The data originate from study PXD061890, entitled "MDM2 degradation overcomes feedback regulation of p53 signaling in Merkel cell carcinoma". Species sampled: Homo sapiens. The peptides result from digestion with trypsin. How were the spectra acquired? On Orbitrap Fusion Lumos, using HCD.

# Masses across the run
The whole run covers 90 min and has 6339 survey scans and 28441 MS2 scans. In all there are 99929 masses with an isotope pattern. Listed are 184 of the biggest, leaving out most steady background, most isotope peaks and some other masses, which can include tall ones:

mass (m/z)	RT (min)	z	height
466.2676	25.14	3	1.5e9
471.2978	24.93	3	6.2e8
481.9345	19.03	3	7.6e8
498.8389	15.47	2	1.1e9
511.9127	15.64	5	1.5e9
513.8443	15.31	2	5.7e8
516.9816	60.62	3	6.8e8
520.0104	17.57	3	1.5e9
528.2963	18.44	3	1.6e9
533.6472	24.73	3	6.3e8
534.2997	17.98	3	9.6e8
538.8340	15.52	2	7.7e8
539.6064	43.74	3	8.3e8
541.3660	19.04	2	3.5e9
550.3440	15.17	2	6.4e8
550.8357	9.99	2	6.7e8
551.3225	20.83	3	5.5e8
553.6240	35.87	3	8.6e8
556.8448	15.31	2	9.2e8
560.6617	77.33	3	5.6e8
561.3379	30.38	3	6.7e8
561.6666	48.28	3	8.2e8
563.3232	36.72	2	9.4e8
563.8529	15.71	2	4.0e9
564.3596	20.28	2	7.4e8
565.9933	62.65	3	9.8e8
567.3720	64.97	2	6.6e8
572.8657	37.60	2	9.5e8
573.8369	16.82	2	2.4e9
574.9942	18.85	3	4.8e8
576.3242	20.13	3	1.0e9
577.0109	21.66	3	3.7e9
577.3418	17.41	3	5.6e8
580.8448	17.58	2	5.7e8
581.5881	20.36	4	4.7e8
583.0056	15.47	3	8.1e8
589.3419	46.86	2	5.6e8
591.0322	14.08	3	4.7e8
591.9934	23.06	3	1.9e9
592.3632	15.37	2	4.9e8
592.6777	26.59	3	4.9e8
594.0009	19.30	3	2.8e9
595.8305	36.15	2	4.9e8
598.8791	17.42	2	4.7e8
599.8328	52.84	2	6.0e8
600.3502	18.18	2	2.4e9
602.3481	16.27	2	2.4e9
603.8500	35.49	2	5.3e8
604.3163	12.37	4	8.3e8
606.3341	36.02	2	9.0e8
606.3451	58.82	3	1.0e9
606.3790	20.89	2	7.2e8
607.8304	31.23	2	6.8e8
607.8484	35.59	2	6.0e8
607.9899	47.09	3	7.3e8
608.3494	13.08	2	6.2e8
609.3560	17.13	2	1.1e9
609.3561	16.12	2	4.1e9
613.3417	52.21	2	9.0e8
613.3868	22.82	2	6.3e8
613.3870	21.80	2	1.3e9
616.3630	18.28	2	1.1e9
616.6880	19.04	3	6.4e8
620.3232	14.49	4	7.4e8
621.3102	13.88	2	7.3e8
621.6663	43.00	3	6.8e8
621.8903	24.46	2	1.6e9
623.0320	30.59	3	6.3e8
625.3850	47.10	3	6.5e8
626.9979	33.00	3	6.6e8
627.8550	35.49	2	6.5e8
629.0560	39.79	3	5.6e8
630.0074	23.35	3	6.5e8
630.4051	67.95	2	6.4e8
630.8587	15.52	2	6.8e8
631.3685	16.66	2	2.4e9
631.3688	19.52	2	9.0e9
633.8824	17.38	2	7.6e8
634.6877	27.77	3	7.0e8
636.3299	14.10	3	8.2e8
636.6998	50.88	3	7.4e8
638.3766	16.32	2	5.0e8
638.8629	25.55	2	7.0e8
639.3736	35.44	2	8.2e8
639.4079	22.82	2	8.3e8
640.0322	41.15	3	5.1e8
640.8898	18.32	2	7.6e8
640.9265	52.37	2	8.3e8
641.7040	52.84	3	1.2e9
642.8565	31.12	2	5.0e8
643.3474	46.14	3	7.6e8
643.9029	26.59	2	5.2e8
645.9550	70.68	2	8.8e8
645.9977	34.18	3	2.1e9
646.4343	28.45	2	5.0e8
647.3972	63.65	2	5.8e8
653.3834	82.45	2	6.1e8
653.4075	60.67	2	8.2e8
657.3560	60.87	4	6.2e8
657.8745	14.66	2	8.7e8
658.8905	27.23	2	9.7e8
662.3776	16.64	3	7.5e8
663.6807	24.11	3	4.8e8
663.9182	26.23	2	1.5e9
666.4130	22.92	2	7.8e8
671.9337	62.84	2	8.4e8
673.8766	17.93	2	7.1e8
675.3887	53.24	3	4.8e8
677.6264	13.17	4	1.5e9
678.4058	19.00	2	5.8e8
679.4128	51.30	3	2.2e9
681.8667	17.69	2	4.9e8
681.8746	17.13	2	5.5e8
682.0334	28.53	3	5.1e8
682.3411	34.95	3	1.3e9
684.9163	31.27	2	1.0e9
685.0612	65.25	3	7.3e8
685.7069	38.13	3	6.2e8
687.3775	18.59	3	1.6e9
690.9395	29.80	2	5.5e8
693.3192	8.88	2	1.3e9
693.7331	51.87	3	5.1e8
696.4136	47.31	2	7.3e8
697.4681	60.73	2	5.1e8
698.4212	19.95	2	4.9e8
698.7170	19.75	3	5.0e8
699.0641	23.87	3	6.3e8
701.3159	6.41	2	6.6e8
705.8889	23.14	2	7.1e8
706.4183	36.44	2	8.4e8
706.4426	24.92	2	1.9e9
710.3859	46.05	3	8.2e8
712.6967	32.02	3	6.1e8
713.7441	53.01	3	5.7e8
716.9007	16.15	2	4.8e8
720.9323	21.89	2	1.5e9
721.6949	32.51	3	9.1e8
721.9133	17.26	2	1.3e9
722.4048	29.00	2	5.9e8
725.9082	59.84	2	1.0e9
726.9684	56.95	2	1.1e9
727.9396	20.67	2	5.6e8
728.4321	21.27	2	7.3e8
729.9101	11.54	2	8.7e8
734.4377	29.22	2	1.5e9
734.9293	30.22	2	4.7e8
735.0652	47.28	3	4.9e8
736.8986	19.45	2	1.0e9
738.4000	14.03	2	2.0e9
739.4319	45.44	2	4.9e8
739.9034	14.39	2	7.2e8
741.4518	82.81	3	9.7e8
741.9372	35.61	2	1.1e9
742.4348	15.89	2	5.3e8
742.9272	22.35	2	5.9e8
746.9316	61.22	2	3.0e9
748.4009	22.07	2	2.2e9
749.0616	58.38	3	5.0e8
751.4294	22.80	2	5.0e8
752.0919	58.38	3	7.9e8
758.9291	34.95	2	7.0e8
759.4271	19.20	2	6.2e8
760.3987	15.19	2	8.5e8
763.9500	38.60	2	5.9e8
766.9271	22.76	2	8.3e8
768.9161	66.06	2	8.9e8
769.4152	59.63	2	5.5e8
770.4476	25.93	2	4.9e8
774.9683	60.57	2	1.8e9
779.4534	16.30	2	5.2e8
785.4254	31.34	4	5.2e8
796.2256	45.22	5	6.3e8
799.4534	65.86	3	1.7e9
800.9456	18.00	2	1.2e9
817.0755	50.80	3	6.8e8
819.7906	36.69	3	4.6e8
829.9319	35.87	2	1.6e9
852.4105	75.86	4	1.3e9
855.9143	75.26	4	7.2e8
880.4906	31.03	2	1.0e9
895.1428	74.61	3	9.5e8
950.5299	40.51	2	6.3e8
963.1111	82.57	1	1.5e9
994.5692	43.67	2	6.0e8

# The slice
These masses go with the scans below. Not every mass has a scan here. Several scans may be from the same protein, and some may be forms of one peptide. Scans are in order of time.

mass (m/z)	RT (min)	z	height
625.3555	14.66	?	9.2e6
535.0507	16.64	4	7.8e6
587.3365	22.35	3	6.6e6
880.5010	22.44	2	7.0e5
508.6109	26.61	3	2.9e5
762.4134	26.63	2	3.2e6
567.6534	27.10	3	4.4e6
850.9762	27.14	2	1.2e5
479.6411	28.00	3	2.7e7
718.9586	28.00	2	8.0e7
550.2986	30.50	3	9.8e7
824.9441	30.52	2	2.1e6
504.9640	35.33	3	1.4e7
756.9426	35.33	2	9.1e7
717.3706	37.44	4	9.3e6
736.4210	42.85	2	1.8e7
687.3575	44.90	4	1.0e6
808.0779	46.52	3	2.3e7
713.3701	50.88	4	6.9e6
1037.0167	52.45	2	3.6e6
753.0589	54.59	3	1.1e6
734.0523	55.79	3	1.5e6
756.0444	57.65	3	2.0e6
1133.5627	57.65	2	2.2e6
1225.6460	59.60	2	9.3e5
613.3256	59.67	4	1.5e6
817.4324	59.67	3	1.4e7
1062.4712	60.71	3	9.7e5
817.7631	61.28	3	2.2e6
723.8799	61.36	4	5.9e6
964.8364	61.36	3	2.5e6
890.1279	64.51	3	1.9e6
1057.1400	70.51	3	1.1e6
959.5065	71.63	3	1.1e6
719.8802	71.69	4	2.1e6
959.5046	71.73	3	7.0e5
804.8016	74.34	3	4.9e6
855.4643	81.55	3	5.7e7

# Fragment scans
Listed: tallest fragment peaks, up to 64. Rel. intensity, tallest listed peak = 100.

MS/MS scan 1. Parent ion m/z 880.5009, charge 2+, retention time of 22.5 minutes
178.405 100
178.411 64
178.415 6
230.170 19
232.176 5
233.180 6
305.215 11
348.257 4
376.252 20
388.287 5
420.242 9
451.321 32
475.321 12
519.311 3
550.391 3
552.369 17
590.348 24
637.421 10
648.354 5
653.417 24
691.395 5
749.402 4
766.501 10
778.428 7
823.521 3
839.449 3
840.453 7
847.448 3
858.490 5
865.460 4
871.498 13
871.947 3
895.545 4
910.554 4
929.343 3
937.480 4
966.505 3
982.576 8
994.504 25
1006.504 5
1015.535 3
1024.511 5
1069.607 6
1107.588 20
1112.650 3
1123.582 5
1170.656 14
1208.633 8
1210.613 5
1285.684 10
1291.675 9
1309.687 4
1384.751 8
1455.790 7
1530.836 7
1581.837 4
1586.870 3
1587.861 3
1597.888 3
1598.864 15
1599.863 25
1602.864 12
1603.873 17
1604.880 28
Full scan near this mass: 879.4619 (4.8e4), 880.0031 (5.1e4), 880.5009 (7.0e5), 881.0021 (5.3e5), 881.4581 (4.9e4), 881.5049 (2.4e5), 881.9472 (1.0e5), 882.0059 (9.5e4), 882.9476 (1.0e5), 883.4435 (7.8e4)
Peaks accounted for: cleaved tag 305.215 | b1 420.242 | y1 451.321 | b2 519.311 | y2 550.391 | y3 637.421 | b3 648.354 | b4 749.402 | y5 823.521 | precursor-H2O++ 871.498 | y6 910.554 | b6 937.480 | b7-H2O 1006.504 | b7 1024.511 | y8 1112.650 | b8 1123.582 | b9 1210.613 | b10-H2O 1291.675 | b10 1309.687
Ranked matches:
#1 [TMTpro]-DVETTSSVSVK[TMTpro] | high

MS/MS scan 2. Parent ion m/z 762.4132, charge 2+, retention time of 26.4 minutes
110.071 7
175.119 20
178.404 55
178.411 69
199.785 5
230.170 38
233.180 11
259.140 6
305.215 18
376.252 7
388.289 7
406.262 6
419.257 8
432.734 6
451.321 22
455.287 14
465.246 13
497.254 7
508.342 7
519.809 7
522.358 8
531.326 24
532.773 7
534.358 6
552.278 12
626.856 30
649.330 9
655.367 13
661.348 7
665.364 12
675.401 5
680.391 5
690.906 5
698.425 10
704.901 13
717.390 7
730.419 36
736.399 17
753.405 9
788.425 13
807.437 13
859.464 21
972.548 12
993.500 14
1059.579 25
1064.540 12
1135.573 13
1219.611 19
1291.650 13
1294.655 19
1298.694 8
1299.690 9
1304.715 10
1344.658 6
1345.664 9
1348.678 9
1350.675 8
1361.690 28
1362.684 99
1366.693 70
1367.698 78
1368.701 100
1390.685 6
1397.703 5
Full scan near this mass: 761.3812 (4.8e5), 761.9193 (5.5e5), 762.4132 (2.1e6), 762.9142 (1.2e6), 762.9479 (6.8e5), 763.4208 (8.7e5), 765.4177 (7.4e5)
Peaks accounted for: y1 175.119 | y2-NH3 259.140 | cleaved tag 305.215 | b1 465.246 | y5 531.326 | b2 552.278 | b3 665.364 | y7 717.390 | b4 736.399 | precursor-H2O++ 753.405 | y8 788.425 | b5 807.437 | y9 859.464 | y10 972.548 | b7 993.500 | y11 1059.579 | b8 1064.540 | b9 1135.573
Ranked matches:
#1 [TMTpro]-C[Carbamidomethyl]SLAAGEAALTR | high

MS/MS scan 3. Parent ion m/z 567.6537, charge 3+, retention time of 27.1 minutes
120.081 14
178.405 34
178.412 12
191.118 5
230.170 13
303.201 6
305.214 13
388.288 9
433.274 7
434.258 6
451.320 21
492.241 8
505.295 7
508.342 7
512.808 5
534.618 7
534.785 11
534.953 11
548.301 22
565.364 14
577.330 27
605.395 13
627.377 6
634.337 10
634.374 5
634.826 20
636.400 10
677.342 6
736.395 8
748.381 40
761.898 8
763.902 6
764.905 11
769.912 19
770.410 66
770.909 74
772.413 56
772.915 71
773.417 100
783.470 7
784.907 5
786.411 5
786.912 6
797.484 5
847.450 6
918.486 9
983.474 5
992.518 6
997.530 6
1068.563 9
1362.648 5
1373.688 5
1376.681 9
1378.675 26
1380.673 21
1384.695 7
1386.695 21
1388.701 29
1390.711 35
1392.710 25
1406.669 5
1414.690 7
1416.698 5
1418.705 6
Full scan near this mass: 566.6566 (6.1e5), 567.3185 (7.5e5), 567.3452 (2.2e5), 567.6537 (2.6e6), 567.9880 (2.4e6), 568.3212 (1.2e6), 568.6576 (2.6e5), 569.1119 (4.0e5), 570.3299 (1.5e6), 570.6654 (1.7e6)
Peaks accounted for: immonium F 120.081 | cleaved tag 305.214 | b1 434.258 | y1 451.320 | b2 505.295 | y2 565.364 | b3 634.337 | y3 636.400 | b4 748.381 | y4 783.470 | b5 847.450 | b6 918.486
Ranked matches:
#1 [TMTpro]-EAENVAFANK[TMTpro] | fairly high

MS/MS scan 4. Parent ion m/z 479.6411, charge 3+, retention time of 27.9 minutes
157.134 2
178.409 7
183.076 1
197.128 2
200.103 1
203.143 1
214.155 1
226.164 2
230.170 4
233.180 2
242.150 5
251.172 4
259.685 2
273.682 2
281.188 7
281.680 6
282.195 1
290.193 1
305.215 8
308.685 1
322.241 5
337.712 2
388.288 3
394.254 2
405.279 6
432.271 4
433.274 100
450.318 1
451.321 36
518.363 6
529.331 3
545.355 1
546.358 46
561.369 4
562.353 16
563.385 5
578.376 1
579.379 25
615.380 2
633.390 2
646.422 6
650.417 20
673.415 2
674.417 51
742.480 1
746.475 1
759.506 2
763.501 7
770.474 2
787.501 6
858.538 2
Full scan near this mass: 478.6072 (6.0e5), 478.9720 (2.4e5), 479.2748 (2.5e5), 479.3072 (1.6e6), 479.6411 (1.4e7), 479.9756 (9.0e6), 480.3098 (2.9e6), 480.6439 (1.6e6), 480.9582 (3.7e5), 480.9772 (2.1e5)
Peaks accounted for: int(AQ) 200.103 | int(IQ-CO) 214.155 | y1++ 226.164 | int(IQ) 242.150 | y2-NH3++ 281.680 | y2++ 290.193 | cleaved tag 305.215 | a1 405.279 | b1 433.274 | y1 451.321 | a2 518.363 | b2-NH3 529.331 | b2 546.358 | y2-H2O 561.369 | y2-NH3 562.353 | y2 579.379 | y3-NH3 633.390 | a3 646.422 | y3 650.417 | b3 674.417 | y4-NH3 746.475 | a4 759.506 | y4 763.501 | b4-NH3 770.474 | b4 787.501 | b5 858.538
Ranked matches:
#1 [TMTpro]-QIQLAQK[TMTpro] | high

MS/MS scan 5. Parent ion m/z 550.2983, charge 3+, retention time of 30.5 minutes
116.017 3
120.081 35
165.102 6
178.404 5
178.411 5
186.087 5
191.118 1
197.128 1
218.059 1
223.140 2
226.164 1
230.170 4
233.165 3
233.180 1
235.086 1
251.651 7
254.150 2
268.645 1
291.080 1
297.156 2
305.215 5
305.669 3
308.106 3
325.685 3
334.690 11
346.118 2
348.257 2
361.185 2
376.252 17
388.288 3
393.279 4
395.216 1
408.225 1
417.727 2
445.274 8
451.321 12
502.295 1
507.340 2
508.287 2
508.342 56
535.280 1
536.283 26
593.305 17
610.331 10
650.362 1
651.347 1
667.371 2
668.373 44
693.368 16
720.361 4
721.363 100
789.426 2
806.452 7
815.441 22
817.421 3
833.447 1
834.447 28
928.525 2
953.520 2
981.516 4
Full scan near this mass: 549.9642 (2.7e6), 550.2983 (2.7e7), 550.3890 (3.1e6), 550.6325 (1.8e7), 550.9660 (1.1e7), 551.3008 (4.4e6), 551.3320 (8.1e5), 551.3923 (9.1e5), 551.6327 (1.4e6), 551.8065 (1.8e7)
Peaks accounted for: immonium F 120.081 | int(GQ) 186.087 | int(C[Carbamidomethyl]G) 218.059 | y1++ 226.164 | cleaved tag 305.215 | int(FC[Carbamidomethyl]) 308.106 | y3++ 334.690 | int(C[Carbamidomethyl]GQ) 346.118 | a1 348.257 | b1 376.252 | y4++ 408.225 | y1 451.321 | a2 508.287 | y2 508.342 | b2 536.283 | b3 593.305 | y3-H2O 650.362 | y3-NH3 651.347 | y3 668.373 | a4 693.368 | b4 721.363 | a5 806.452 | y4 815.441 | b5-NH3 817.421 | b5 834.447 | y5 928.525 | a6 953.520 | b6 981.516
Ranked matches:
#1 [TMTpro]-AC[Carbamidomethyl]GQIFC[Carbamidomethyl]GK[TMTpro] | high

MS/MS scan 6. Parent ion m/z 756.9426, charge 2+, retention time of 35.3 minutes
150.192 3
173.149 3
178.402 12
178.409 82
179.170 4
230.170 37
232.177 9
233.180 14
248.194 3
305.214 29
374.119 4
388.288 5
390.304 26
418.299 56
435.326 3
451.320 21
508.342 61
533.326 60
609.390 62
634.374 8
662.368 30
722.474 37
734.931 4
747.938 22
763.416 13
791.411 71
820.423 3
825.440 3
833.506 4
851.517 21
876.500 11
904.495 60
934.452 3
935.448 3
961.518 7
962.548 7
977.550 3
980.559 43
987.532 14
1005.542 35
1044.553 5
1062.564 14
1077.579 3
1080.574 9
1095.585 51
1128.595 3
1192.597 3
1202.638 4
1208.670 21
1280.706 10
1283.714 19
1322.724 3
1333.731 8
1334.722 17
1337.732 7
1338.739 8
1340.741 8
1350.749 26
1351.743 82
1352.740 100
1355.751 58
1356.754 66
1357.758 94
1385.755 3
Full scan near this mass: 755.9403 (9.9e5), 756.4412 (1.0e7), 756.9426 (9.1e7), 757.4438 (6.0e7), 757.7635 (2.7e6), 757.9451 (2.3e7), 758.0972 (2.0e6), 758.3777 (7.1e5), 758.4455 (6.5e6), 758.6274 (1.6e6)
Peaks accounted for: cleaved tag 305.214 | int(DEE) 374.119 | a1 390.304 | b1 418.299 | y1 451.320 | y2 508.342 | b2 533.326 | y3 609.390 | a3 634.374 | b3 662.368 | y4 722.474 | precursor-H2O++ 747.938 | a4 763.416 | b4 791.411 | y5-H2O 833.506 | y5 851.517 | a5 876.500 | b5 904.495 | y6-H2O 962.548 | a6 977.550 | y6 980.559 | b6-H2O 987.532 | b6 1005.542 | b7-H2O 1044.553 | b7 1062.564 | y7-H2O 1077.579 | y7 1095.585
Ranked matches:
#1 [TMTpro]-IDEELTGK[TMTpro] | high

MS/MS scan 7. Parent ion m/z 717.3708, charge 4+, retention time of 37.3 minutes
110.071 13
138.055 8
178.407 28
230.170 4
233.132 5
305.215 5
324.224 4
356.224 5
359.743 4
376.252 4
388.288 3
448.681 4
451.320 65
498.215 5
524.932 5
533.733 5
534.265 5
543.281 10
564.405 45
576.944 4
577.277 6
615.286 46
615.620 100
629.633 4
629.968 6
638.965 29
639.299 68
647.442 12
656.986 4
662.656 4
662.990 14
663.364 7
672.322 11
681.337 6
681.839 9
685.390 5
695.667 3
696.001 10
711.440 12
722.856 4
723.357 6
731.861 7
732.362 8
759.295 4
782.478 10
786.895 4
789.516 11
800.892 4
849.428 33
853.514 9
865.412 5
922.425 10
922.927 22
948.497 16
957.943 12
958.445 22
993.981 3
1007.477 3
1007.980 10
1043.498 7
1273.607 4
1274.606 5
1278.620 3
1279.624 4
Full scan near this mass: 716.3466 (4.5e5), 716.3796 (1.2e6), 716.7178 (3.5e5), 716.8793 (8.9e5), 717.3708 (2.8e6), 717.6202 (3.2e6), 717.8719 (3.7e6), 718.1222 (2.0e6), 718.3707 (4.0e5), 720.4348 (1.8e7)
Peaks accounted for: immonium H 110.071 | cleaved tag 305.215 | y3-CH4SO++ 324.224 | y3++ 356.224 | b1 376.252 | y1 451.320 | b8++ 543.281 | y2 564.405 | b13+++ 576.944 | b13+++ M+1 577.277 | b14+++ 615.286 | b14+++ M+1 615.620 | b15+++ 638.965 | y3-CH4SO 647.442 | b4 663.364 | b10++ 681.337 | b10++ M+1 681.839 | b17+++ 695.667 | y3 711.440 | b11-H2O++ 722.856 | b11-H2O++ M+1 723.357 | b11++ 731.861 | b11++ M+1 732.362 | y4 782.478 | y5-CH4SO 789.516 | b6 849.428 | y5 853.514 | b14++ 922.425 | b7 948.497 | b15++ 957.943 | b15++ M+1 958.445 | b16++ 1007.477
Ranked matches:
#1 [TMTpro]-ATGEADVHFETHEDAVAAM[Oxidation]LK[TMTpro] | high

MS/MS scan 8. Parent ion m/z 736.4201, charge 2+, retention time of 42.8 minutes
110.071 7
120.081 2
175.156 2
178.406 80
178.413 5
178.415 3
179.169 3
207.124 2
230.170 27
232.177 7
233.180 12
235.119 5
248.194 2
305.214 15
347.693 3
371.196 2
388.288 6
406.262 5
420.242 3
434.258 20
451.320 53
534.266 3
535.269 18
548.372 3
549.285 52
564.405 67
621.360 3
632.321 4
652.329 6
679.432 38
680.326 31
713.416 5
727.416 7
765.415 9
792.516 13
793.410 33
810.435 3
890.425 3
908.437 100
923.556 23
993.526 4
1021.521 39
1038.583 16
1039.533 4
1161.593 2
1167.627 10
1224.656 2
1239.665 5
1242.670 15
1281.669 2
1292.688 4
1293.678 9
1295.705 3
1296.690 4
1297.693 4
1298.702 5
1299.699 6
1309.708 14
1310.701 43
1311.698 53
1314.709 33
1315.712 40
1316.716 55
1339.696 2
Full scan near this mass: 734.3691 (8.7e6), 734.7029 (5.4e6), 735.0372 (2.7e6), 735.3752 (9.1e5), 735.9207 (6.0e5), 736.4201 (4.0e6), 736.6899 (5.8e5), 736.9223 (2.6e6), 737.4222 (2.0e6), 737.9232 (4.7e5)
Peaks accounted for: cleaved tag 305.214 | a1 406.262 | b1 434.258 | y1 451.320 | b2 549.285 | y2 564.405 | a3 652.329 | y3 679.432 | b3 680.326 | precursor-H2O++ 727.416 | a4 765.415 | y4 792.516 | b4 793.410 | b5-H2O 890.425 | b5 908.437 | y5 923.556 | a6 993.526 | b6 1021.521 | y6 1038.583
Ranked matches:
#1 [TMTpro]-EDMIDIK[TMTpro] | high

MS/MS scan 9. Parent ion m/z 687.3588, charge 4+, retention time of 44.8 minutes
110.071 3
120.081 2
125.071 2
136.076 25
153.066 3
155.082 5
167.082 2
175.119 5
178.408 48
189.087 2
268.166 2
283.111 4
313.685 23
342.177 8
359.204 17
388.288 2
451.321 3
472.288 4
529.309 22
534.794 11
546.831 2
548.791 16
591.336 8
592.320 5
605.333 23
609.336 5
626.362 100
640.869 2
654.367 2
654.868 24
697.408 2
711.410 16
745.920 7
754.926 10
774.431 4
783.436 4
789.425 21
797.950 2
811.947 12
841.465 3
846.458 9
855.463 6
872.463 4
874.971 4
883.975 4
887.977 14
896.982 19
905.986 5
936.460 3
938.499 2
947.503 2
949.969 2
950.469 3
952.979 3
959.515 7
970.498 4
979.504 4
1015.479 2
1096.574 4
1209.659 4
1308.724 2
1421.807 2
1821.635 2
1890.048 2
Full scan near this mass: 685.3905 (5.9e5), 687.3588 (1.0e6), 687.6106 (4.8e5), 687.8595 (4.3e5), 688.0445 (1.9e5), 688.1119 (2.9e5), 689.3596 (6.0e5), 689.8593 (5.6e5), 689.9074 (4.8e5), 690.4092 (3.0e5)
Peaks accounted for: immonium H 110.071 | immonium F 120.081 | immonium Y 136.076 | int(PG) 155.082 | y1 175.119 | a2 189.087 | int(PGL) 268.166 | y6++ 313.685 | y3-NH3 342.177 | y3 359.204 | y4 472.288 | y5 529.309 | b6++ 548.791 | b7++ 605.333 | y6-NH3 609.336 | y6 626.362 | b8++ 654.868 | b9++ 711.410 | b10-H2O++ 745.920 | b10++ 754.926 | b11-H2O++ 774.431 | b11++ 783.436 | y7 789.425 | b12++ 811.947 | b13-H2O++ 846.458 | b13++ 855.463 | y8-CH4SO 872.463 | b14-H2O++ 896.982 | b14++ 905.986 | y8 936.460 | b5 959.515 | b15-H2O++ 970.498 | b15++ 979.504 | b6 1096.574 | b7 1209.659 | b8 1308.724 | b9 1421.807
Ranked matches:
#1 SEFYK[TMTpro]HIVLSGGSTM[Oxidation]YPGLPSR | high

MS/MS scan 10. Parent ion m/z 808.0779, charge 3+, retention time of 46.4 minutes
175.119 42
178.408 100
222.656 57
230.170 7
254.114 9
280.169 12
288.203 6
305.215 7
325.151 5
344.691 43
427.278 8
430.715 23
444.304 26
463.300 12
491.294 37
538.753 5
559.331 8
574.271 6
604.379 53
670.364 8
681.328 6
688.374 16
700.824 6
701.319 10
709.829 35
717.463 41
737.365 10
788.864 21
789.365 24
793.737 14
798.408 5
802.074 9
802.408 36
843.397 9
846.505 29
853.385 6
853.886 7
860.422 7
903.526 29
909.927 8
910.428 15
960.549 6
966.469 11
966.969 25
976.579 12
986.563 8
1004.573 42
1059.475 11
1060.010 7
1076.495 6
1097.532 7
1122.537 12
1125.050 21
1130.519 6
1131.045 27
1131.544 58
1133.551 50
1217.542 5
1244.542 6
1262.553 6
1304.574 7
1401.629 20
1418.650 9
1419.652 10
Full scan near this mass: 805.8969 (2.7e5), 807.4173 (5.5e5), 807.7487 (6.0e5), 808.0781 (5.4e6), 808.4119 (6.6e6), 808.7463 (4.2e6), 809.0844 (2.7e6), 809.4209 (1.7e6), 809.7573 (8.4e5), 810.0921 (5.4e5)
Peaks accounted for: y1 175.119 | y3++ 222.656 | y4++ 280.169 | cleaved tag 305.215 | y5++ 344.691 | y3-NH3 427.278 | y7++ 430.715 | y3 444.304 | a1 463.300 | b1 491.294 | y9++ 538.753 | y4 559.331 | y10++ 574.271 | b2 604.379 | y5-H2O 670.364 | y5 688.374 | y13-H2O++ 700.824 | y13-NH3++ 701.319 | y13++ 709.829 | b3 717.463 | y15++ 788.864 | y15++ M+1 789.365 | precursor-H2O+++ 802.074 | precursor-NH3+++ 802.408 | y7-NH3 843.397 | b4 846.505 | y16++ 853.385 | y16++ M+1 853.886 | y7 860.422 | b5 903.526 | y17++ 909.927 | y17++ M+1 910.428 | y18++ 966.469 | y18++ M+1 966.969 | a6 976.579 | b6-H2O 986.563 | b6 1004.573 | y9-NH3 1059.475 | y9 1076.495 | y11-NH3 1217.542 | y12-NH3 1304.574 | y13-NH3 1401.629 | y13 1418.650 | y13 M+1 1419.652
Ranked matches:
#1 [TMTpro]-WLLEGTPSSASEGDEDLRR | high

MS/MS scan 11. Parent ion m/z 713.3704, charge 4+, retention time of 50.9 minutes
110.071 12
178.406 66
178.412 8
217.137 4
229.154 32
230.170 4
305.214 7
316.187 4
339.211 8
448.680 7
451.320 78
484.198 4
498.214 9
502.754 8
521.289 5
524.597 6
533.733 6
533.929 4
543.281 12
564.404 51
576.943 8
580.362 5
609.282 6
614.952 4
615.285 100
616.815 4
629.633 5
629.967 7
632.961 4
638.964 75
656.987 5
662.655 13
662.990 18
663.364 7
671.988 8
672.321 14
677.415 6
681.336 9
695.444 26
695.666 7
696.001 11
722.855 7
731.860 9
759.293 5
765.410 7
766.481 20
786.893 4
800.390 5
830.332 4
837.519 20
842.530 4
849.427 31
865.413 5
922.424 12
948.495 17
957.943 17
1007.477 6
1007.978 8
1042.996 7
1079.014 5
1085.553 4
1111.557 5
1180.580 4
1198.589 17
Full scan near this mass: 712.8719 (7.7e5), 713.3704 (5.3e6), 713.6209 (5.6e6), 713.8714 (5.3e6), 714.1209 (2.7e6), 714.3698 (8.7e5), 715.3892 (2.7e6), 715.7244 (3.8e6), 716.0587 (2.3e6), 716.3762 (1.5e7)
Against scan 7, the neutral mass is about 16.00 Da lighter. Shared peaks include scan 7's b14++, b14+++, b15++, b15+++, b16++, b17+++, y1 and y2. Shifted by that mass: scan 7's y3 to 695.444, y4 to 766.481, y5 to 837.519.
Peaks accounted for: immonium H 110.071 | cleaved tag 305.214 | y1 451.320 | b12+++ 533.929 | b8++ 543.281 | y2 564.404 | b13+++ 576.943 | b14+++ 615.285 | b9++ 616.815 | b15+++ 638.964 | b4 663.364 | b16+++ 671.988 | b16+++ M+1 672.321 | b10++ 681.336 | y3 695.444 | b17+++ 695.666 | b17+++ M+1 696.001 | b11-H2O++ 722.855 | b11++ 731.860 | y4 766.481 | b12++ 800.390 | y5 837.519 | b6 849.427 | b14++ 922.424 | b7 948.495 | b15++ 957.943 | b16++ 1007.477 | b16++ M+1 1007.978 | b17++ 1042.996 | b8 1085.553
Ranked matches:
#1 [TMTpro]-ATGEADVHFETHEDAVAAMLK[TMTpro] | high

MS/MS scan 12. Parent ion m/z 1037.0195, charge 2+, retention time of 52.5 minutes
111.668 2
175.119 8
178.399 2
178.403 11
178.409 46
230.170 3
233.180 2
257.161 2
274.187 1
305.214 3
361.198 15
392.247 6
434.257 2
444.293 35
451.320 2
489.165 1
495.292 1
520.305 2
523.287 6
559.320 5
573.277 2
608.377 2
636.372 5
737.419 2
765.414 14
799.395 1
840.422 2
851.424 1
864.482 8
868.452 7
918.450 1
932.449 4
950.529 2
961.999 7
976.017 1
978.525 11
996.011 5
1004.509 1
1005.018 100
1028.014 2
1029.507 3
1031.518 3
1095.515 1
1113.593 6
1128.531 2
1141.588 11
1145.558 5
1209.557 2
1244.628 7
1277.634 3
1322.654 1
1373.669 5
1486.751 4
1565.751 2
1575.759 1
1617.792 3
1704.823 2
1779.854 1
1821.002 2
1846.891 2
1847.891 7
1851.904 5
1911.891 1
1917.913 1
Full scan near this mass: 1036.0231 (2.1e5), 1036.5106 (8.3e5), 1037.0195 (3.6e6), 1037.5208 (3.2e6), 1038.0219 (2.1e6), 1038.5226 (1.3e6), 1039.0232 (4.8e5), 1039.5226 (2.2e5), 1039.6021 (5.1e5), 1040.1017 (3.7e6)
Peaks accounted for: y1 175.119 | y2-NH3 257.161 | y2 274.187 | cleaved tag 305.214 | b1 392.247 | y4 444.293 | int(PM[Oxidation]EN[Deamidated]) 489.165 | a2 495.292 | b2 523.287 | y5 559.320 | a3 608.377 | b3 636.372 | a4 737.419 | b4 765.414 | b5 864.482 | y8-CH4SO 868.452 | y8 932.449 | a6 950.529 | b6 978.525 | precursor-CH4SO++ 1005.018 | precursor-H2O++ 1028.014 | y9-CH4SO 1031.518 | y9 1095.515 | a7 1113.593 | b7 1141.588 | y10-CH4SO 1145.558 | y10 1209.557 | y11-CH4SO 1244.628 | y12-CH4SO 1373.669 | y13-CH4SO 1486.751 | b11-CH4SO 1565.751 | y14-CH4SO 1617.792
Ranked matches:
#1 [TMTpro]-SMLEVNYPM[Oxidation]EN[Deamidated]GIVR | high

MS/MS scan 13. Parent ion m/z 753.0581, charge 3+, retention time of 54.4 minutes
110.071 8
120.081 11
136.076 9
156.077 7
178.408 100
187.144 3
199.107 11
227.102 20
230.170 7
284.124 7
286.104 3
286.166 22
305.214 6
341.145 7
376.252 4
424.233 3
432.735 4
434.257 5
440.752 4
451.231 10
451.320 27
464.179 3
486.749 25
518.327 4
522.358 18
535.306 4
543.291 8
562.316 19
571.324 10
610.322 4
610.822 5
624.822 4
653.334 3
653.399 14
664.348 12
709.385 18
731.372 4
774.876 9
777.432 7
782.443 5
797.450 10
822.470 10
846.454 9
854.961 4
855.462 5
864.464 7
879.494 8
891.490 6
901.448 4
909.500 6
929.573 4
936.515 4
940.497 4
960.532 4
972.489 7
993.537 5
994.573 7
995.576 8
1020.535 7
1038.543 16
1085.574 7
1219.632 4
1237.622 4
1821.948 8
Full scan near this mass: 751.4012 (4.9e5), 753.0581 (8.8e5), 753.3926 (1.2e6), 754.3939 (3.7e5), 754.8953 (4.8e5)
Peaks accounted for: immonium F 120.081 | int(PEG) 284.124 | cleaved tag 305.214 | int(PEGG) 341.145 | b1 376.252 | y1 451.320 | y2 522.358 | b3 562.316 | y9++ 610.322 | y9++ M+1 610.822 | y3 653.399 | b4 709.385 | y4 782.443 | b5 822.470 | y5 879.494 | b6-H2O 891.490 | b6 909.500 | y6 936.515 | y7 993.537 | b7-H2O 1020.535 | b7 1038.543 | y9 1219.632
Ranked matches:
#1 [TMTpro]-AADFLSEPEGGPEMAK[TMTpro] | high

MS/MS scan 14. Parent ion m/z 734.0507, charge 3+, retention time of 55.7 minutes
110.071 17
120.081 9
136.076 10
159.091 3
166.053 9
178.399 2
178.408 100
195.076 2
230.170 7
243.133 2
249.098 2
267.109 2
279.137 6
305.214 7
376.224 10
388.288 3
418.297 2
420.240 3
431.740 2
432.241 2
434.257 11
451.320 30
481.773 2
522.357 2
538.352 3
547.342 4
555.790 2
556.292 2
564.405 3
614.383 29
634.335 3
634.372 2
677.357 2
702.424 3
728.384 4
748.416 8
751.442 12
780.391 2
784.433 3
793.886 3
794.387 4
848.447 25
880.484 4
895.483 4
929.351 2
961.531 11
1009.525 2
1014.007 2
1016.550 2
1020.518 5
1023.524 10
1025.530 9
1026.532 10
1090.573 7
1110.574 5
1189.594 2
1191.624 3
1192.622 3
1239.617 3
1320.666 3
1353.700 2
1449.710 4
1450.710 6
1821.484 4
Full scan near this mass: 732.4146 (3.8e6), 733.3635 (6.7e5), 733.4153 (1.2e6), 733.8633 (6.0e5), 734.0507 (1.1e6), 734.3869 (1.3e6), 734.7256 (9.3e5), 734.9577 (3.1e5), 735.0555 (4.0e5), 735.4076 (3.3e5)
Peaks accounted for: immonium H 110.071 | immonium Y 136.076 | immonium W 159.091 | int(LE) 243.133 | int(EH-H2O) 249.098 | int(EH) 267.109 | cleaved tag 305.214 | y3++ 376.224 | y4-H2O++ 431.740 | y4-H2O++ M+1 432.241 | b1 434.257 | y1 451.320 | y6++ 555.790 | y6++ M+1 556.292 | y2 614.383 | y3 751.442 | b10++ 793.886 | b10++ M+1 794.387 | b4 848.447 | y4 880.484 | b5 961.531 | y5 1009.525 | b6 1090.573 | y6 1110.574 | b7 1191.624 | b7 M+1 1192.622 | y7 1239.617 | b8 1320.666 | b9 1449.710 | b9 M+1 1450.710
Ranked matches:
#1 [TMTpro]-EWDILETEEHYK[TMTpro] | high

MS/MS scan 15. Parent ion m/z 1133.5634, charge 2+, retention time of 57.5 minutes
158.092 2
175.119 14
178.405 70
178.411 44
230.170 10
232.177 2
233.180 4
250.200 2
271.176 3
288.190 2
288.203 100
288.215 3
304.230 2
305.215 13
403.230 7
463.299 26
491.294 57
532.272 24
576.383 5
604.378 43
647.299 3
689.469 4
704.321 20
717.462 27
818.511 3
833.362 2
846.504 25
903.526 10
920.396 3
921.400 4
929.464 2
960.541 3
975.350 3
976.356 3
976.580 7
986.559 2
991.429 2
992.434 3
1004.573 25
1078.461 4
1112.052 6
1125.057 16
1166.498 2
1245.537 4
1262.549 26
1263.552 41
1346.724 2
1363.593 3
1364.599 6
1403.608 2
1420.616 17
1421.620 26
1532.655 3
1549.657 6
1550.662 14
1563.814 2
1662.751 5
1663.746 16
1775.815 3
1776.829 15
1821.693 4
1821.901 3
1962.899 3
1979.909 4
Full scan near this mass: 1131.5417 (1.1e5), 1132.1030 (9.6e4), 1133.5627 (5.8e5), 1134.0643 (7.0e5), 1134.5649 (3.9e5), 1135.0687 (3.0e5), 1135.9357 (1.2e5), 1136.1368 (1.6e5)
Relative to scan 10, the neutral mass is about 156.10 Da lighter. Shared peaks include scan 10's b1, b2, b3, b4, b5, b6 and y1. Moved by the same mass: scan 10's y3 to 288.203 (y2 here), y4 to 403.230 (y3 here), y5 to 532.272 (y4 here), y7 to 704.321 (y6 here), y9 to 920.396 (y8 here).
Peaks accounted for: y1-NH3 158.092 | y1 175.119 | y2-NH3 271.176 | y2 288.203 | cleaved tag 305.215 | y3 403.230 | a1 463.299 | b1 491.294 | y4 532.272 | a2 576.383 | b2 604.378 | y5 647.299 | a3 689.469 | y6 704.321 | b3 717.462 | a4 818.511 | y7 833.362 | b4 846.504 | b5 903.526 | y8 920.396 | a6 976.580 | b6-H2O 986.559 | y9 991.429 | y9 M+1 992.434 | b6 1004.573 | y10 1078.461 | precursor-NH3++ 1125.057 | y12 1262.549 | b10 1346.724 | y13 1363.593 | y14 1420.616 | y14 M+1 1421.620 | y15 1549.657 | y16 1662.751 | y17 1775.815
Ranked matches:
#1 [TMTpro]-WLLEGTPSSASEGDEDLR | high

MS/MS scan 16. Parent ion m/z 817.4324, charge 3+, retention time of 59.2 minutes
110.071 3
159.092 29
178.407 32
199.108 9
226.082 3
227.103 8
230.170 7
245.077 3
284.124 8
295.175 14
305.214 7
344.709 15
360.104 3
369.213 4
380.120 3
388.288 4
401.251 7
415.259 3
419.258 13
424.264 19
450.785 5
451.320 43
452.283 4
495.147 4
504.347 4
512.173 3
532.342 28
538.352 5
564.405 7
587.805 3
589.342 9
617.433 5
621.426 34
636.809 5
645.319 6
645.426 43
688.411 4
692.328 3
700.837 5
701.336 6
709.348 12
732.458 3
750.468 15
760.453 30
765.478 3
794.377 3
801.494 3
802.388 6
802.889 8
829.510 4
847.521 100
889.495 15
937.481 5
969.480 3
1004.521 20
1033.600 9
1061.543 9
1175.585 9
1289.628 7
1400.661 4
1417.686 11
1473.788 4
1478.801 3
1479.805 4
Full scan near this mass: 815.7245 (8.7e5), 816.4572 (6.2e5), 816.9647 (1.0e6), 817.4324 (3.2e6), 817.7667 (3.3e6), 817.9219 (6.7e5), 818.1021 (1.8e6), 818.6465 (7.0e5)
Peaks accounted for: immonium W 159.092 | int(PE-CO) 199.108 | int(PE) 227.103 | int(DE) 245.077 | int(PEG) 284.124 | cleaved tag 305.214 | int(DED) 360.104 | y5-H2O++ 415.259 | b1 419.258 | y5++ 424.264 | y1 451.320 | a2 504.347 | b2 532.342 | y2 564.405 | a3 617.433 | y3 621.426 | b3 645.426 | y4-H2O 732.458 | y4 750.468 | b4 760.453 | y5-H2O 829.510 | y5 847.521 | b5 889.495 | b6 1004.521 | y6 1033.600 | b7 1061.543 | b8 1175.585 | b9 1289.628 | b10-NH3 1400.661 | b10 1417.686
Ranked matches:
#1 [TMTpro]-NLIDEDGNNQWPEGLK[TMTpro] | high

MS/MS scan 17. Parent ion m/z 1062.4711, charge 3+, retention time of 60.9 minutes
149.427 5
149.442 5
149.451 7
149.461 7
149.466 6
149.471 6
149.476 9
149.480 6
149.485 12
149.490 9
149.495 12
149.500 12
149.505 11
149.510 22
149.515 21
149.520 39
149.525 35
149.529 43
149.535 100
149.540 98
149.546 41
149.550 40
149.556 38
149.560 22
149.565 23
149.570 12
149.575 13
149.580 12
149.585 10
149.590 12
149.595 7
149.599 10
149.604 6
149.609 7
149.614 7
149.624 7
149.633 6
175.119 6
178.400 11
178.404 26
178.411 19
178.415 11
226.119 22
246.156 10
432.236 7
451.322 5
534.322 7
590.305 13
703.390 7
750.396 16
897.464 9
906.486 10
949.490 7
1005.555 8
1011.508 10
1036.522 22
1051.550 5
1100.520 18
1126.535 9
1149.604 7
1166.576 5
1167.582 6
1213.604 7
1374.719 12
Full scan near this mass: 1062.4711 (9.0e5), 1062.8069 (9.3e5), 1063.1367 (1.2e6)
Peaks accounted for: y1 175.119 | y2 246.156 | y3 432.236 | b2 534.322 | y5 590.305 | y6 703.390 | b4 750.396 | b5 897.464 | y8-CH4SO 949.490 | b6 1011.508 | y9-CH4SO 1036.522 | y9 1100.520 | b7 1126.535 | y10-CH4SO 1149.604 | y10 1213.604 | y12-CH4SO 1374.719
Ranked matches:
#1 [TMTpro]-TQTDFNDM[Oxidation]EDDDPQISYM[Oxidation]ISAWAR | fairly high

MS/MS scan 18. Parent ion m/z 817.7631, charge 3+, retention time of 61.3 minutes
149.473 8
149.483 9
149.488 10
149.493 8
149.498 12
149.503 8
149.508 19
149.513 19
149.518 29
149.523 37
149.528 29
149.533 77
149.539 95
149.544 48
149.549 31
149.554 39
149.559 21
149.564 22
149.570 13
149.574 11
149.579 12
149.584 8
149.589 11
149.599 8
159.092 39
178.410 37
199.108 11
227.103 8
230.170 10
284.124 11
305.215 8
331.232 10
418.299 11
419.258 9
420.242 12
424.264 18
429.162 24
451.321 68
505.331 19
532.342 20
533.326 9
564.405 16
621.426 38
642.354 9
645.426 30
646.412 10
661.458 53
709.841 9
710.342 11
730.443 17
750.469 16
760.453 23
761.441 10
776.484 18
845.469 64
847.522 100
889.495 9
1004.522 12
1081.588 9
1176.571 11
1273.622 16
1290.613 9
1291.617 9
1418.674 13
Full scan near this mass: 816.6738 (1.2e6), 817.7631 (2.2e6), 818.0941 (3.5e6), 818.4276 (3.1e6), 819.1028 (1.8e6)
Relative to scan 16, the neutral mass is about 0.99 Da heavier. Shared peaks include that scan's b5, b6, y1, y2, y3, y4, y5 and y5++. Moved by the same mass: scan 16's b8 to 1176.571, b9 to 1290.613, b10 to 1418.674.
Peaks accounted for: immonium W 159.092 | int(PEG) 284.124 | cleaved tag 305.215 | b1 419.258 | y5++ 424.264 | y1 451.321 | b2 532.342 | y2 564.405 | y3 621.426 | b3 645.426 | y4 750.469 | b4 760.453 | y5 847.522 | b5 889.495 | b6 1004.522 | b8 1176.571 | b9 1290.613 | b9 M+1 1291.617 | b10 1418.674
Ranked matches:
#1 [TMTpro]-NLIDEDGN[Deamidated]NQWPEGLK[TMTpro] | fairly high
#2 [TMTpro]-NLIDEDGNN[Deamidated]QWPEGLK[TMTpro] | very low
The peaks do not settle the modification site.

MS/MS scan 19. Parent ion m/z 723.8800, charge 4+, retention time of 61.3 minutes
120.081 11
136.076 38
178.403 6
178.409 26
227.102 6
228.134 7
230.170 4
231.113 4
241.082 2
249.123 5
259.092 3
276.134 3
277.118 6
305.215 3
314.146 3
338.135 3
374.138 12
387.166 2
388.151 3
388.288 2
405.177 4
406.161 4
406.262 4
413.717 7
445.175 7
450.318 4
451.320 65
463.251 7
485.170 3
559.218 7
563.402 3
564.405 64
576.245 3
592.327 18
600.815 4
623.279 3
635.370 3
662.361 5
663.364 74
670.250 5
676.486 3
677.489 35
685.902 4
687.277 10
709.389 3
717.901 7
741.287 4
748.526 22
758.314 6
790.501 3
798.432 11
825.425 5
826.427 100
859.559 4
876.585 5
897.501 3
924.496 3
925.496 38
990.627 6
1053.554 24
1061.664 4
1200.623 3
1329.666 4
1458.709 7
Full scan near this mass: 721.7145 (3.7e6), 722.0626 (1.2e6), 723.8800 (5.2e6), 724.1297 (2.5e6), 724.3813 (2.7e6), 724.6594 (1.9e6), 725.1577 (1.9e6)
Peaks accounted for: immonium F 120.081 | immonium Y 136.076 | int(EP) 227.102 | int(VQ) 228.134 | int(EE-H2O) 241.082 | int(FE-CO) 249.123 | int(EE) 259.092 | int(QF) 276.134 | int(FE) 277.118 | cleaved tag 305.215 | int(ANQ) 314.146 | int(PEM[Oxidation]) 374.138 | int(QFE-H2O) 387.166 | int(FEE-H2O) 388.151 | int(QFE) 405.177 | int(FEE) 406.161 | b1 406.262 | int(PEM[Oxidation]A) 445.175 | y1 451.320 | int(PEM[Oxidation]AN) 559.218 | y2 564.405 | b3 592.327 | a4 635.370 | b4 663.364 | y3 677.489 | y10-CH4SO++ 685.902 | int(PEM[Oxidation]ANQ) 687.277 | y10-NH3++ 709.389 | y10++ 717.901 | y4 748.526 | a5 798.432 | b5 826.427 | y5-NH3 859.559 | y5 876.585 | a6 897.501 | b6 925.496 | y6 990.627 | b7 1053.554 | y7 1061.664 | b8 1200.623 | b9 1329.666 | b10 1458.709
Ranked matches:
#1 [TMTpro]-TGEAYVQFEEPEM[Oxidation]ANQALLK[TMTpro] | high

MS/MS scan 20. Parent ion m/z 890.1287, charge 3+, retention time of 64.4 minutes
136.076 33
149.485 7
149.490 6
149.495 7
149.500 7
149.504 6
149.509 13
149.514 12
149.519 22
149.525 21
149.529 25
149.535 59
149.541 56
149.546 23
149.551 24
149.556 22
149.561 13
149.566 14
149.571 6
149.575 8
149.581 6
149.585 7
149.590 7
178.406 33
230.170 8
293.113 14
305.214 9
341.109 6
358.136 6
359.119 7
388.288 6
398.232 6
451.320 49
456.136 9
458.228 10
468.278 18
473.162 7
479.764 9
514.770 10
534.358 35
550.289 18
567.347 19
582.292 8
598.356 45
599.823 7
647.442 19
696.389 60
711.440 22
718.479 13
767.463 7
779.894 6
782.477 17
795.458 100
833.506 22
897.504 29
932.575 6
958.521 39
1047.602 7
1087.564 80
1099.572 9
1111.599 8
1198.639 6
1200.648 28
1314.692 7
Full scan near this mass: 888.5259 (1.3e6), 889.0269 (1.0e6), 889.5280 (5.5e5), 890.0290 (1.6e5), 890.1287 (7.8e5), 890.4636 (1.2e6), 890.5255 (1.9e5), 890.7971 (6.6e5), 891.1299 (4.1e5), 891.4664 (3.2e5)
Peaks accounted for: immonium Y 136.076 | int(YE) 293.113 | cleaved tag 305.214 | int(NED-H2O) 341.109 | int(NNE) 358.136 | int(NED) 359.119 | y1 451.320 | b1 468.278 | int(NNED) 473.162 | y2-CH4SO 534.358 | b2 567.347 | y2 598.356 | y3-CH4SO 647.442 | b3 696.389 | y3 711.440 | y4-CH4SO 718.479 | a4 767.463 | y4 782.477 | b4 795.458 | y5-CH4SO 833.506 | y5 897.504 | y6-CH4SO 932.575 | b5 958.521 | y7-CH4SO 1047.602 | b6 1087.564 | y7 1111.599 | b7 1200.648 | b8 1314.692
Ranked matches:
#1 [TMTpro]-YVEVYEINNEDVDALM[Oxidation]K[TMTpro] | high

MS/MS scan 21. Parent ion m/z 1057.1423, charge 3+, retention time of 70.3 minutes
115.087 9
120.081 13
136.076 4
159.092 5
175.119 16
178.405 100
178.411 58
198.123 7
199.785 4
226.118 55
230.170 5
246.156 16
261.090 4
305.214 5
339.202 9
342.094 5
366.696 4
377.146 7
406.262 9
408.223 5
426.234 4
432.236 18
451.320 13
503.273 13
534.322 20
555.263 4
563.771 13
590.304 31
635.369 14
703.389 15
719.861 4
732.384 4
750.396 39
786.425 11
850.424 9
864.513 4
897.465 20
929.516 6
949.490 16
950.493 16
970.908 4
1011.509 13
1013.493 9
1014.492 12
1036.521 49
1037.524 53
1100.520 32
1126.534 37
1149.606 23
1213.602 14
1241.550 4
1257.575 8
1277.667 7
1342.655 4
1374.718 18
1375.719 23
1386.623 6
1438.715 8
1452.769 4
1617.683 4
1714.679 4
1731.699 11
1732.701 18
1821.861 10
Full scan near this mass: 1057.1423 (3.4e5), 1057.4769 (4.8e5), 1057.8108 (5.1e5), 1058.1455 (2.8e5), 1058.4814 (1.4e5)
Against scan 17, the neutral mass is about 15.99 Da lighter. The peaks in common include scan 17's b7, y1, y2, y3, y5, y6, y9 and y10.
Peaks accounted for: immonium F 120.081 | immonium Y 136.076 | immonium W 159.092 | y1 175.119 | y2 246.156 | cleaved tag 305.214 | int(PQI) 339.202 | int(DFN) 377.146 | b1 406.262 | int(PQIS) 426.234 | y3 432.236 | y4 503.273 | b2 534.322 | y5 590.304 | b3 635.369 | y6 703.389 | y12++ 719.861 | b4-H2O 732.384 | b4 750.396 | y7-CH4SO 786.425 | y7 850.424 | b5 897.465 | y8-CH4SO 949.490 | y8-CH4SO M+1 950.493 | b6 1011.509 | y8 1013.493 | y9-CH4SO 1036.521 | y9-CH4SO M+1 1037.524 | y9 1100.520 | b7 1126.534 | y10-CH4SO 1149.606 | y10 1213.602 | b8 1257.575 | y11-CH4SO 1277.667 | y12-CH4SO 1374.718 | y12-CH4SO M+1 1375.719 | b9 1386.623 | y12 1438.715 | b12-NH3 1714.679 | b12 1731.699 | b12 M+1 1732.701
Ranked matches:
#1 [TMTpro]-TQTDFNDMEDDDPQISYM[Oxidation]ISAWAR | high

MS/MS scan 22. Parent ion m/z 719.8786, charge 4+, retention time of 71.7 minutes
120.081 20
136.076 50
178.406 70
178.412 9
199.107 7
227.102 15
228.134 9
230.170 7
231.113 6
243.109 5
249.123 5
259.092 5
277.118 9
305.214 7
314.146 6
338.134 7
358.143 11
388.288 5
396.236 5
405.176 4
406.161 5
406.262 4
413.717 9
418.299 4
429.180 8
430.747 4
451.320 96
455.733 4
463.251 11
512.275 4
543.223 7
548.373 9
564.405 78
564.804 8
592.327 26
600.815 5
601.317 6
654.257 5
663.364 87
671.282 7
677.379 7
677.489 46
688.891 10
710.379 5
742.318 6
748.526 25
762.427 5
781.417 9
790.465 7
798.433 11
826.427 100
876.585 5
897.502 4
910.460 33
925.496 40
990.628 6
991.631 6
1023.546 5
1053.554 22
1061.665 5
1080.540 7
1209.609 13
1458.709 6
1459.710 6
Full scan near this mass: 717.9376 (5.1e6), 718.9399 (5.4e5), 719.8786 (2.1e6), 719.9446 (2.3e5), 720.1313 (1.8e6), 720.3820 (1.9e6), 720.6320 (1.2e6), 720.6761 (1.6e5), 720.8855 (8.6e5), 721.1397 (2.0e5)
Against scan 19, this peptide measures about 16.01 Da lighter. The peaks in common include scan 19's b10, y1, y2, y3, y4, y5, y6 and y7.
Peaks accounted for: immonium F 120.081 | immonium Y 136.076 | int(EP-CO) 199.107 | int(EP) 227.102 | int(VQ) 228.134 | int(NQ) 243.109 | int(FE-CO) 249.123 | int(EE) 259.092 | int(FE) 277.118 | cleaved tag 305.214 | int(ANQ) 314.146 | int(PEM) 358.143 | int(QFE) 405.176 | int(FEE) 406.161 | b1 406.262 | int(PEMA) 429.180 | y1 451.320 | int(PEMAN) 543.223 | y2 564.405 | b3 592.327 | b4 663.364 | int(PEMANQ) 671.282 | y3 677.489 | y4 748.526 | a5 798.433 | b5 826.427 | y5 876.585 | a6 897.502 | b6 925.496 | y6 990.628 | y6 M+1 991.631 | b7 1053.554 | y7 1061.665 | b10 1458.709 | b10 M+1 1459.710
Ranked matches:
#1 [TMTpro]-TGEAYVQFEEPEMANQALLK[TMTpro] | high

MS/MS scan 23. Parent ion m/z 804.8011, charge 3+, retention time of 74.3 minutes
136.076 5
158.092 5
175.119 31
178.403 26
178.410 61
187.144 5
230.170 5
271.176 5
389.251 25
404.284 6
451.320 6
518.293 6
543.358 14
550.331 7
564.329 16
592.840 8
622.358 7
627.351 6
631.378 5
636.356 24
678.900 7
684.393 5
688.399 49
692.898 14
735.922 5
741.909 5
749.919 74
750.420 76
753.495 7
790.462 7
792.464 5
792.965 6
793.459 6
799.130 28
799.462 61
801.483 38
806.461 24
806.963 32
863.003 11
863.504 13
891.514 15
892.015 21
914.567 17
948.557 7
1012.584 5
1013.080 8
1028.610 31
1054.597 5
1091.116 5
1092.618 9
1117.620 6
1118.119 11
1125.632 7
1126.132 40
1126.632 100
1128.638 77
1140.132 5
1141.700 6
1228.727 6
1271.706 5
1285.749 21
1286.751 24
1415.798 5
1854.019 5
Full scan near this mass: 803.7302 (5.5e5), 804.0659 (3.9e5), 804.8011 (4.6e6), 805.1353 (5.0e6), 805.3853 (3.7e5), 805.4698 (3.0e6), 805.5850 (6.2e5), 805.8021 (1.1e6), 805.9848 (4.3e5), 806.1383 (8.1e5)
Peaks accounted for: y1-NH3 158.092 | y1 175.119 | y2-NH3 271.176 | y3 389.251 | b1 404.284 | y4 518.293 | b2-NH3 543.358 | b7++ 564.329 | b8++ 592.840 | b9-H2O++ 627.351 | y5 631.378 | b9++ 636.356 | y6 688.399 | b10++ 692.898 | b11++ 749.919 | b11++ M+1 750.420 | b4-NH3 753.495 | precursor-NH3+++ 799.130 | precursor-NH3+++ M+1 799.462 | y7 801.483 | b12++ 806.461 | b12++ M+1 806.963 | b13++ 863.003 | b13++ M+1 863.504 | b14++ 891.514 | b14++ M+1 892.015 | y8 914.567 | b16++ 1012.584 | b16++ M+1 1013.080 | y9 1028.610 | b17-NH3++ 1054.597 | y10 1141.700 | y11 1228.727 | b9 1271.706 | y12 1285.749 | y12 M+1 1286.751
Ranked matches:
#1 [TMTpro]-VRPLNNEGSLNLLGLETIR | high

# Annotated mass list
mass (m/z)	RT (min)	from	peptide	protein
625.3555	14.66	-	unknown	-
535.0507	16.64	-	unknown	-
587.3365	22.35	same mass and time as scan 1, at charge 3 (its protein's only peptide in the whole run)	[TMTpro]-DVETTSSVSVK[TMTpro]	UIMC1 (rests on one peptide)
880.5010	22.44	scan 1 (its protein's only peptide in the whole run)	[TMTpro]-DVETTSSVSVK[TMTpro]	UIMC1 (rests on one peptide)
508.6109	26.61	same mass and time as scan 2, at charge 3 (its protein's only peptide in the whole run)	[TMTpro]-C[Carbamidomethyl]SLAAGEAALTR	DYNC2I2 (rests on one peptide)
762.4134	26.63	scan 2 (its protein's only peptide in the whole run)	[TMTpro]-C[Carbamidomethyl]SLAAGEAALTR	DYNC2I2 (rests on one peptide)
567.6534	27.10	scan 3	[TMTpro]-EAENVAFANK[TMTpro]	RNF213
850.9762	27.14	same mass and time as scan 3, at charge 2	[TMTpro]-EAENVAFANK[TMTpro]	RNF213
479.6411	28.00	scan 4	[TMTpro]-QIQLAQK[TMTpro]	HGS
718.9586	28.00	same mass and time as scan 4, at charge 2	[TMTpro]-QIQLAQK[TMTpro]	HGS
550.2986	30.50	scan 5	[TMTpro]-AC[Carbamidomethyl]GQIFC[Carbamidomethyl]GK[TMTpro]	HGS
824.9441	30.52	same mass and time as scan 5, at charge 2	[TMTpro]-AC[Carbamidomethyl]GQIFC[Carbamidomethyl]GK[TMTpro]	HGS
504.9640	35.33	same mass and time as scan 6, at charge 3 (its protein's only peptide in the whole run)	[TMTpro]-IDEELTGK[TMTpro]	NUP85 (rests on one peptide)
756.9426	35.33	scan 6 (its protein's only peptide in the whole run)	[TMTpro]-IDEELTGK[TMTpro]	NUP85 (rests on one peptide)
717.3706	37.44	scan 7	[TMTpro]-ATGEADVHFETHEDAVAAM[Oxidation]LK[TMTpro]	GRSF1
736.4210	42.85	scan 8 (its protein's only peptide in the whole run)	[TMTpro]-EDMIDIK[TMTpro]	RAB6A (rests on one peptide)
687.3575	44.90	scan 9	SEFYK[TMTpro]HIVLSGGSTM[Oxidation]YPGLPSR	ACTR2
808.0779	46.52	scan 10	[TMTpro]-WLLEGTPSSASEGDEDLRR	PALM
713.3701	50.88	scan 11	[TMTpro]-ATGEADVHFETHEDAVAAMLK[TMTpro]	GRSF1
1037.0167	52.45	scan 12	[TMTpro]-SMLEVNYPM[Oxidation]EN[Deamidated]GIVR	ACTR2
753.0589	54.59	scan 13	[TMTpro]-AADFLSEPEGGPEMAK[TMTpro]	RNF213
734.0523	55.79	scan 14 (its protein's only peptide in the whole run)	[TMTpro]-EWDILETEEHYK[TMTpro]	MFSD8 (rests on one peptide)
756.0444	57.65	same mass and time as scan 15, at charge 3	[TMTpro]-WLLEGTPSSASEGDEDLR	PALM
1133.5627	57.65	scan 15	[TMTpro]-WLLEGTPSSASEGDEDLR	PALM
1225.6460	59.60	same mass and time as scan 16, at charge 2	[TMTpro]-NLIDEDGNNQWPEGLK[TMTpro]	IPO5
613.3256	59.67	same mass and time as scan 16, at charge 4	[TMTpro]-NLIDEDGNNQWPEGLK[TMTpro]	IPO5
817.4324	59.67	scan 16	[TMTpro]-NLIDEDGNNQWPEGLK[TMTpro]	IPO5
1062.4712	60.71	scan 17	[TMTpro]-TQTDFNDM[Oxidation]EDDDPQISYM[Oxidation]ISAWAR	IPO5
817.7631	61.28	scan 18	[TMTpro]-NLIDEDGN[Deamidated]NQWPEGLK[TMTpro] (site uncertain)	IPO5
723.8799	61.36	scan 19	[TMTpro]-TGEAYVQFEEPEM[Oxidation]ANQALLK[TMTpro]	GRSF1
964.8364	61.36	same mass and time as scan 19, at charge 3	[TMTpro]-TGEAYVQFEEPEM[Oxidation]ANQALLK[TMTpro]	GRSF1
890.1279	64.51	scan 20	[TMTpro]-YVEVYEINNEDVDALM[Oxidation]K[TMTpro]	GRSF1
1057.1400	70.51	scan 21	[TMTpro]-TQTDFNDMEDDDPQISYM[Oxidation]ISAWAR	IPO5
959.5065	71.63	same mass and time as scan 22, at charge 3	[TMTpro]-TGEAYVQFEEPEMANQALLK[TMTpro]	GRSF1
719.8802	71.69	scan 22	[TMTpro]-TGEAYVQFEEPEMANQALLK[TMTpro]	GRSF1
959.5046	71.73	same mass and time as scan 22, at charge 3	[TMTpro]-TGEAYVQFEEPEMANQALLK[TMTpro]	GRSF1
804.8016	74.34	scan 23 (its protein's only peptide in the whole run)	[TMTpro]-VRPLNNEGSLNLLGLETIR	CDC42BPA (rests on one peptide)
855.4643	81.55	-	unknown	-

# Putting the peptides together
- Scans 3 and 13: 2 peptides of E3 ubiquitin-protein ligase RNF213 (RNF213, Q63HN8). These scans cover residues 2466-2475 and 4239-4254 of its 5207 residues.
- Scans 4 and 5: 2 peptides of Hepatocyte growth factor-regulated tyrosine kinase substrate (HGS, O14964). These scans cover residues 184-192 and 507-513 of its 777 residues.
- Scans 7, 11, 19, 20 and 22: 3 peptides of G-rich sequence factor 1 (GRSF1, Q12849). These scans cover residues 221-237, 290-309 and 439-459 of its 480 residues.
- Scans 9 and 12: 2 peptides of Actin-related protein 2 (ACTR2, P61160). These scans cover residues 66-80 and 295-316 of its 394 residues.
- Scans 10 and 15: 2 peptides of Paralemmin-1 (PALM, O75781). These scans cover residues 54-72 of its 387 residues.
- Scans 16, 17, 18 and 21: 2 peptides of Importin-5 (IPO5, O00410). These scans cover residues 119-134 and 587-610 of its 1097 residues.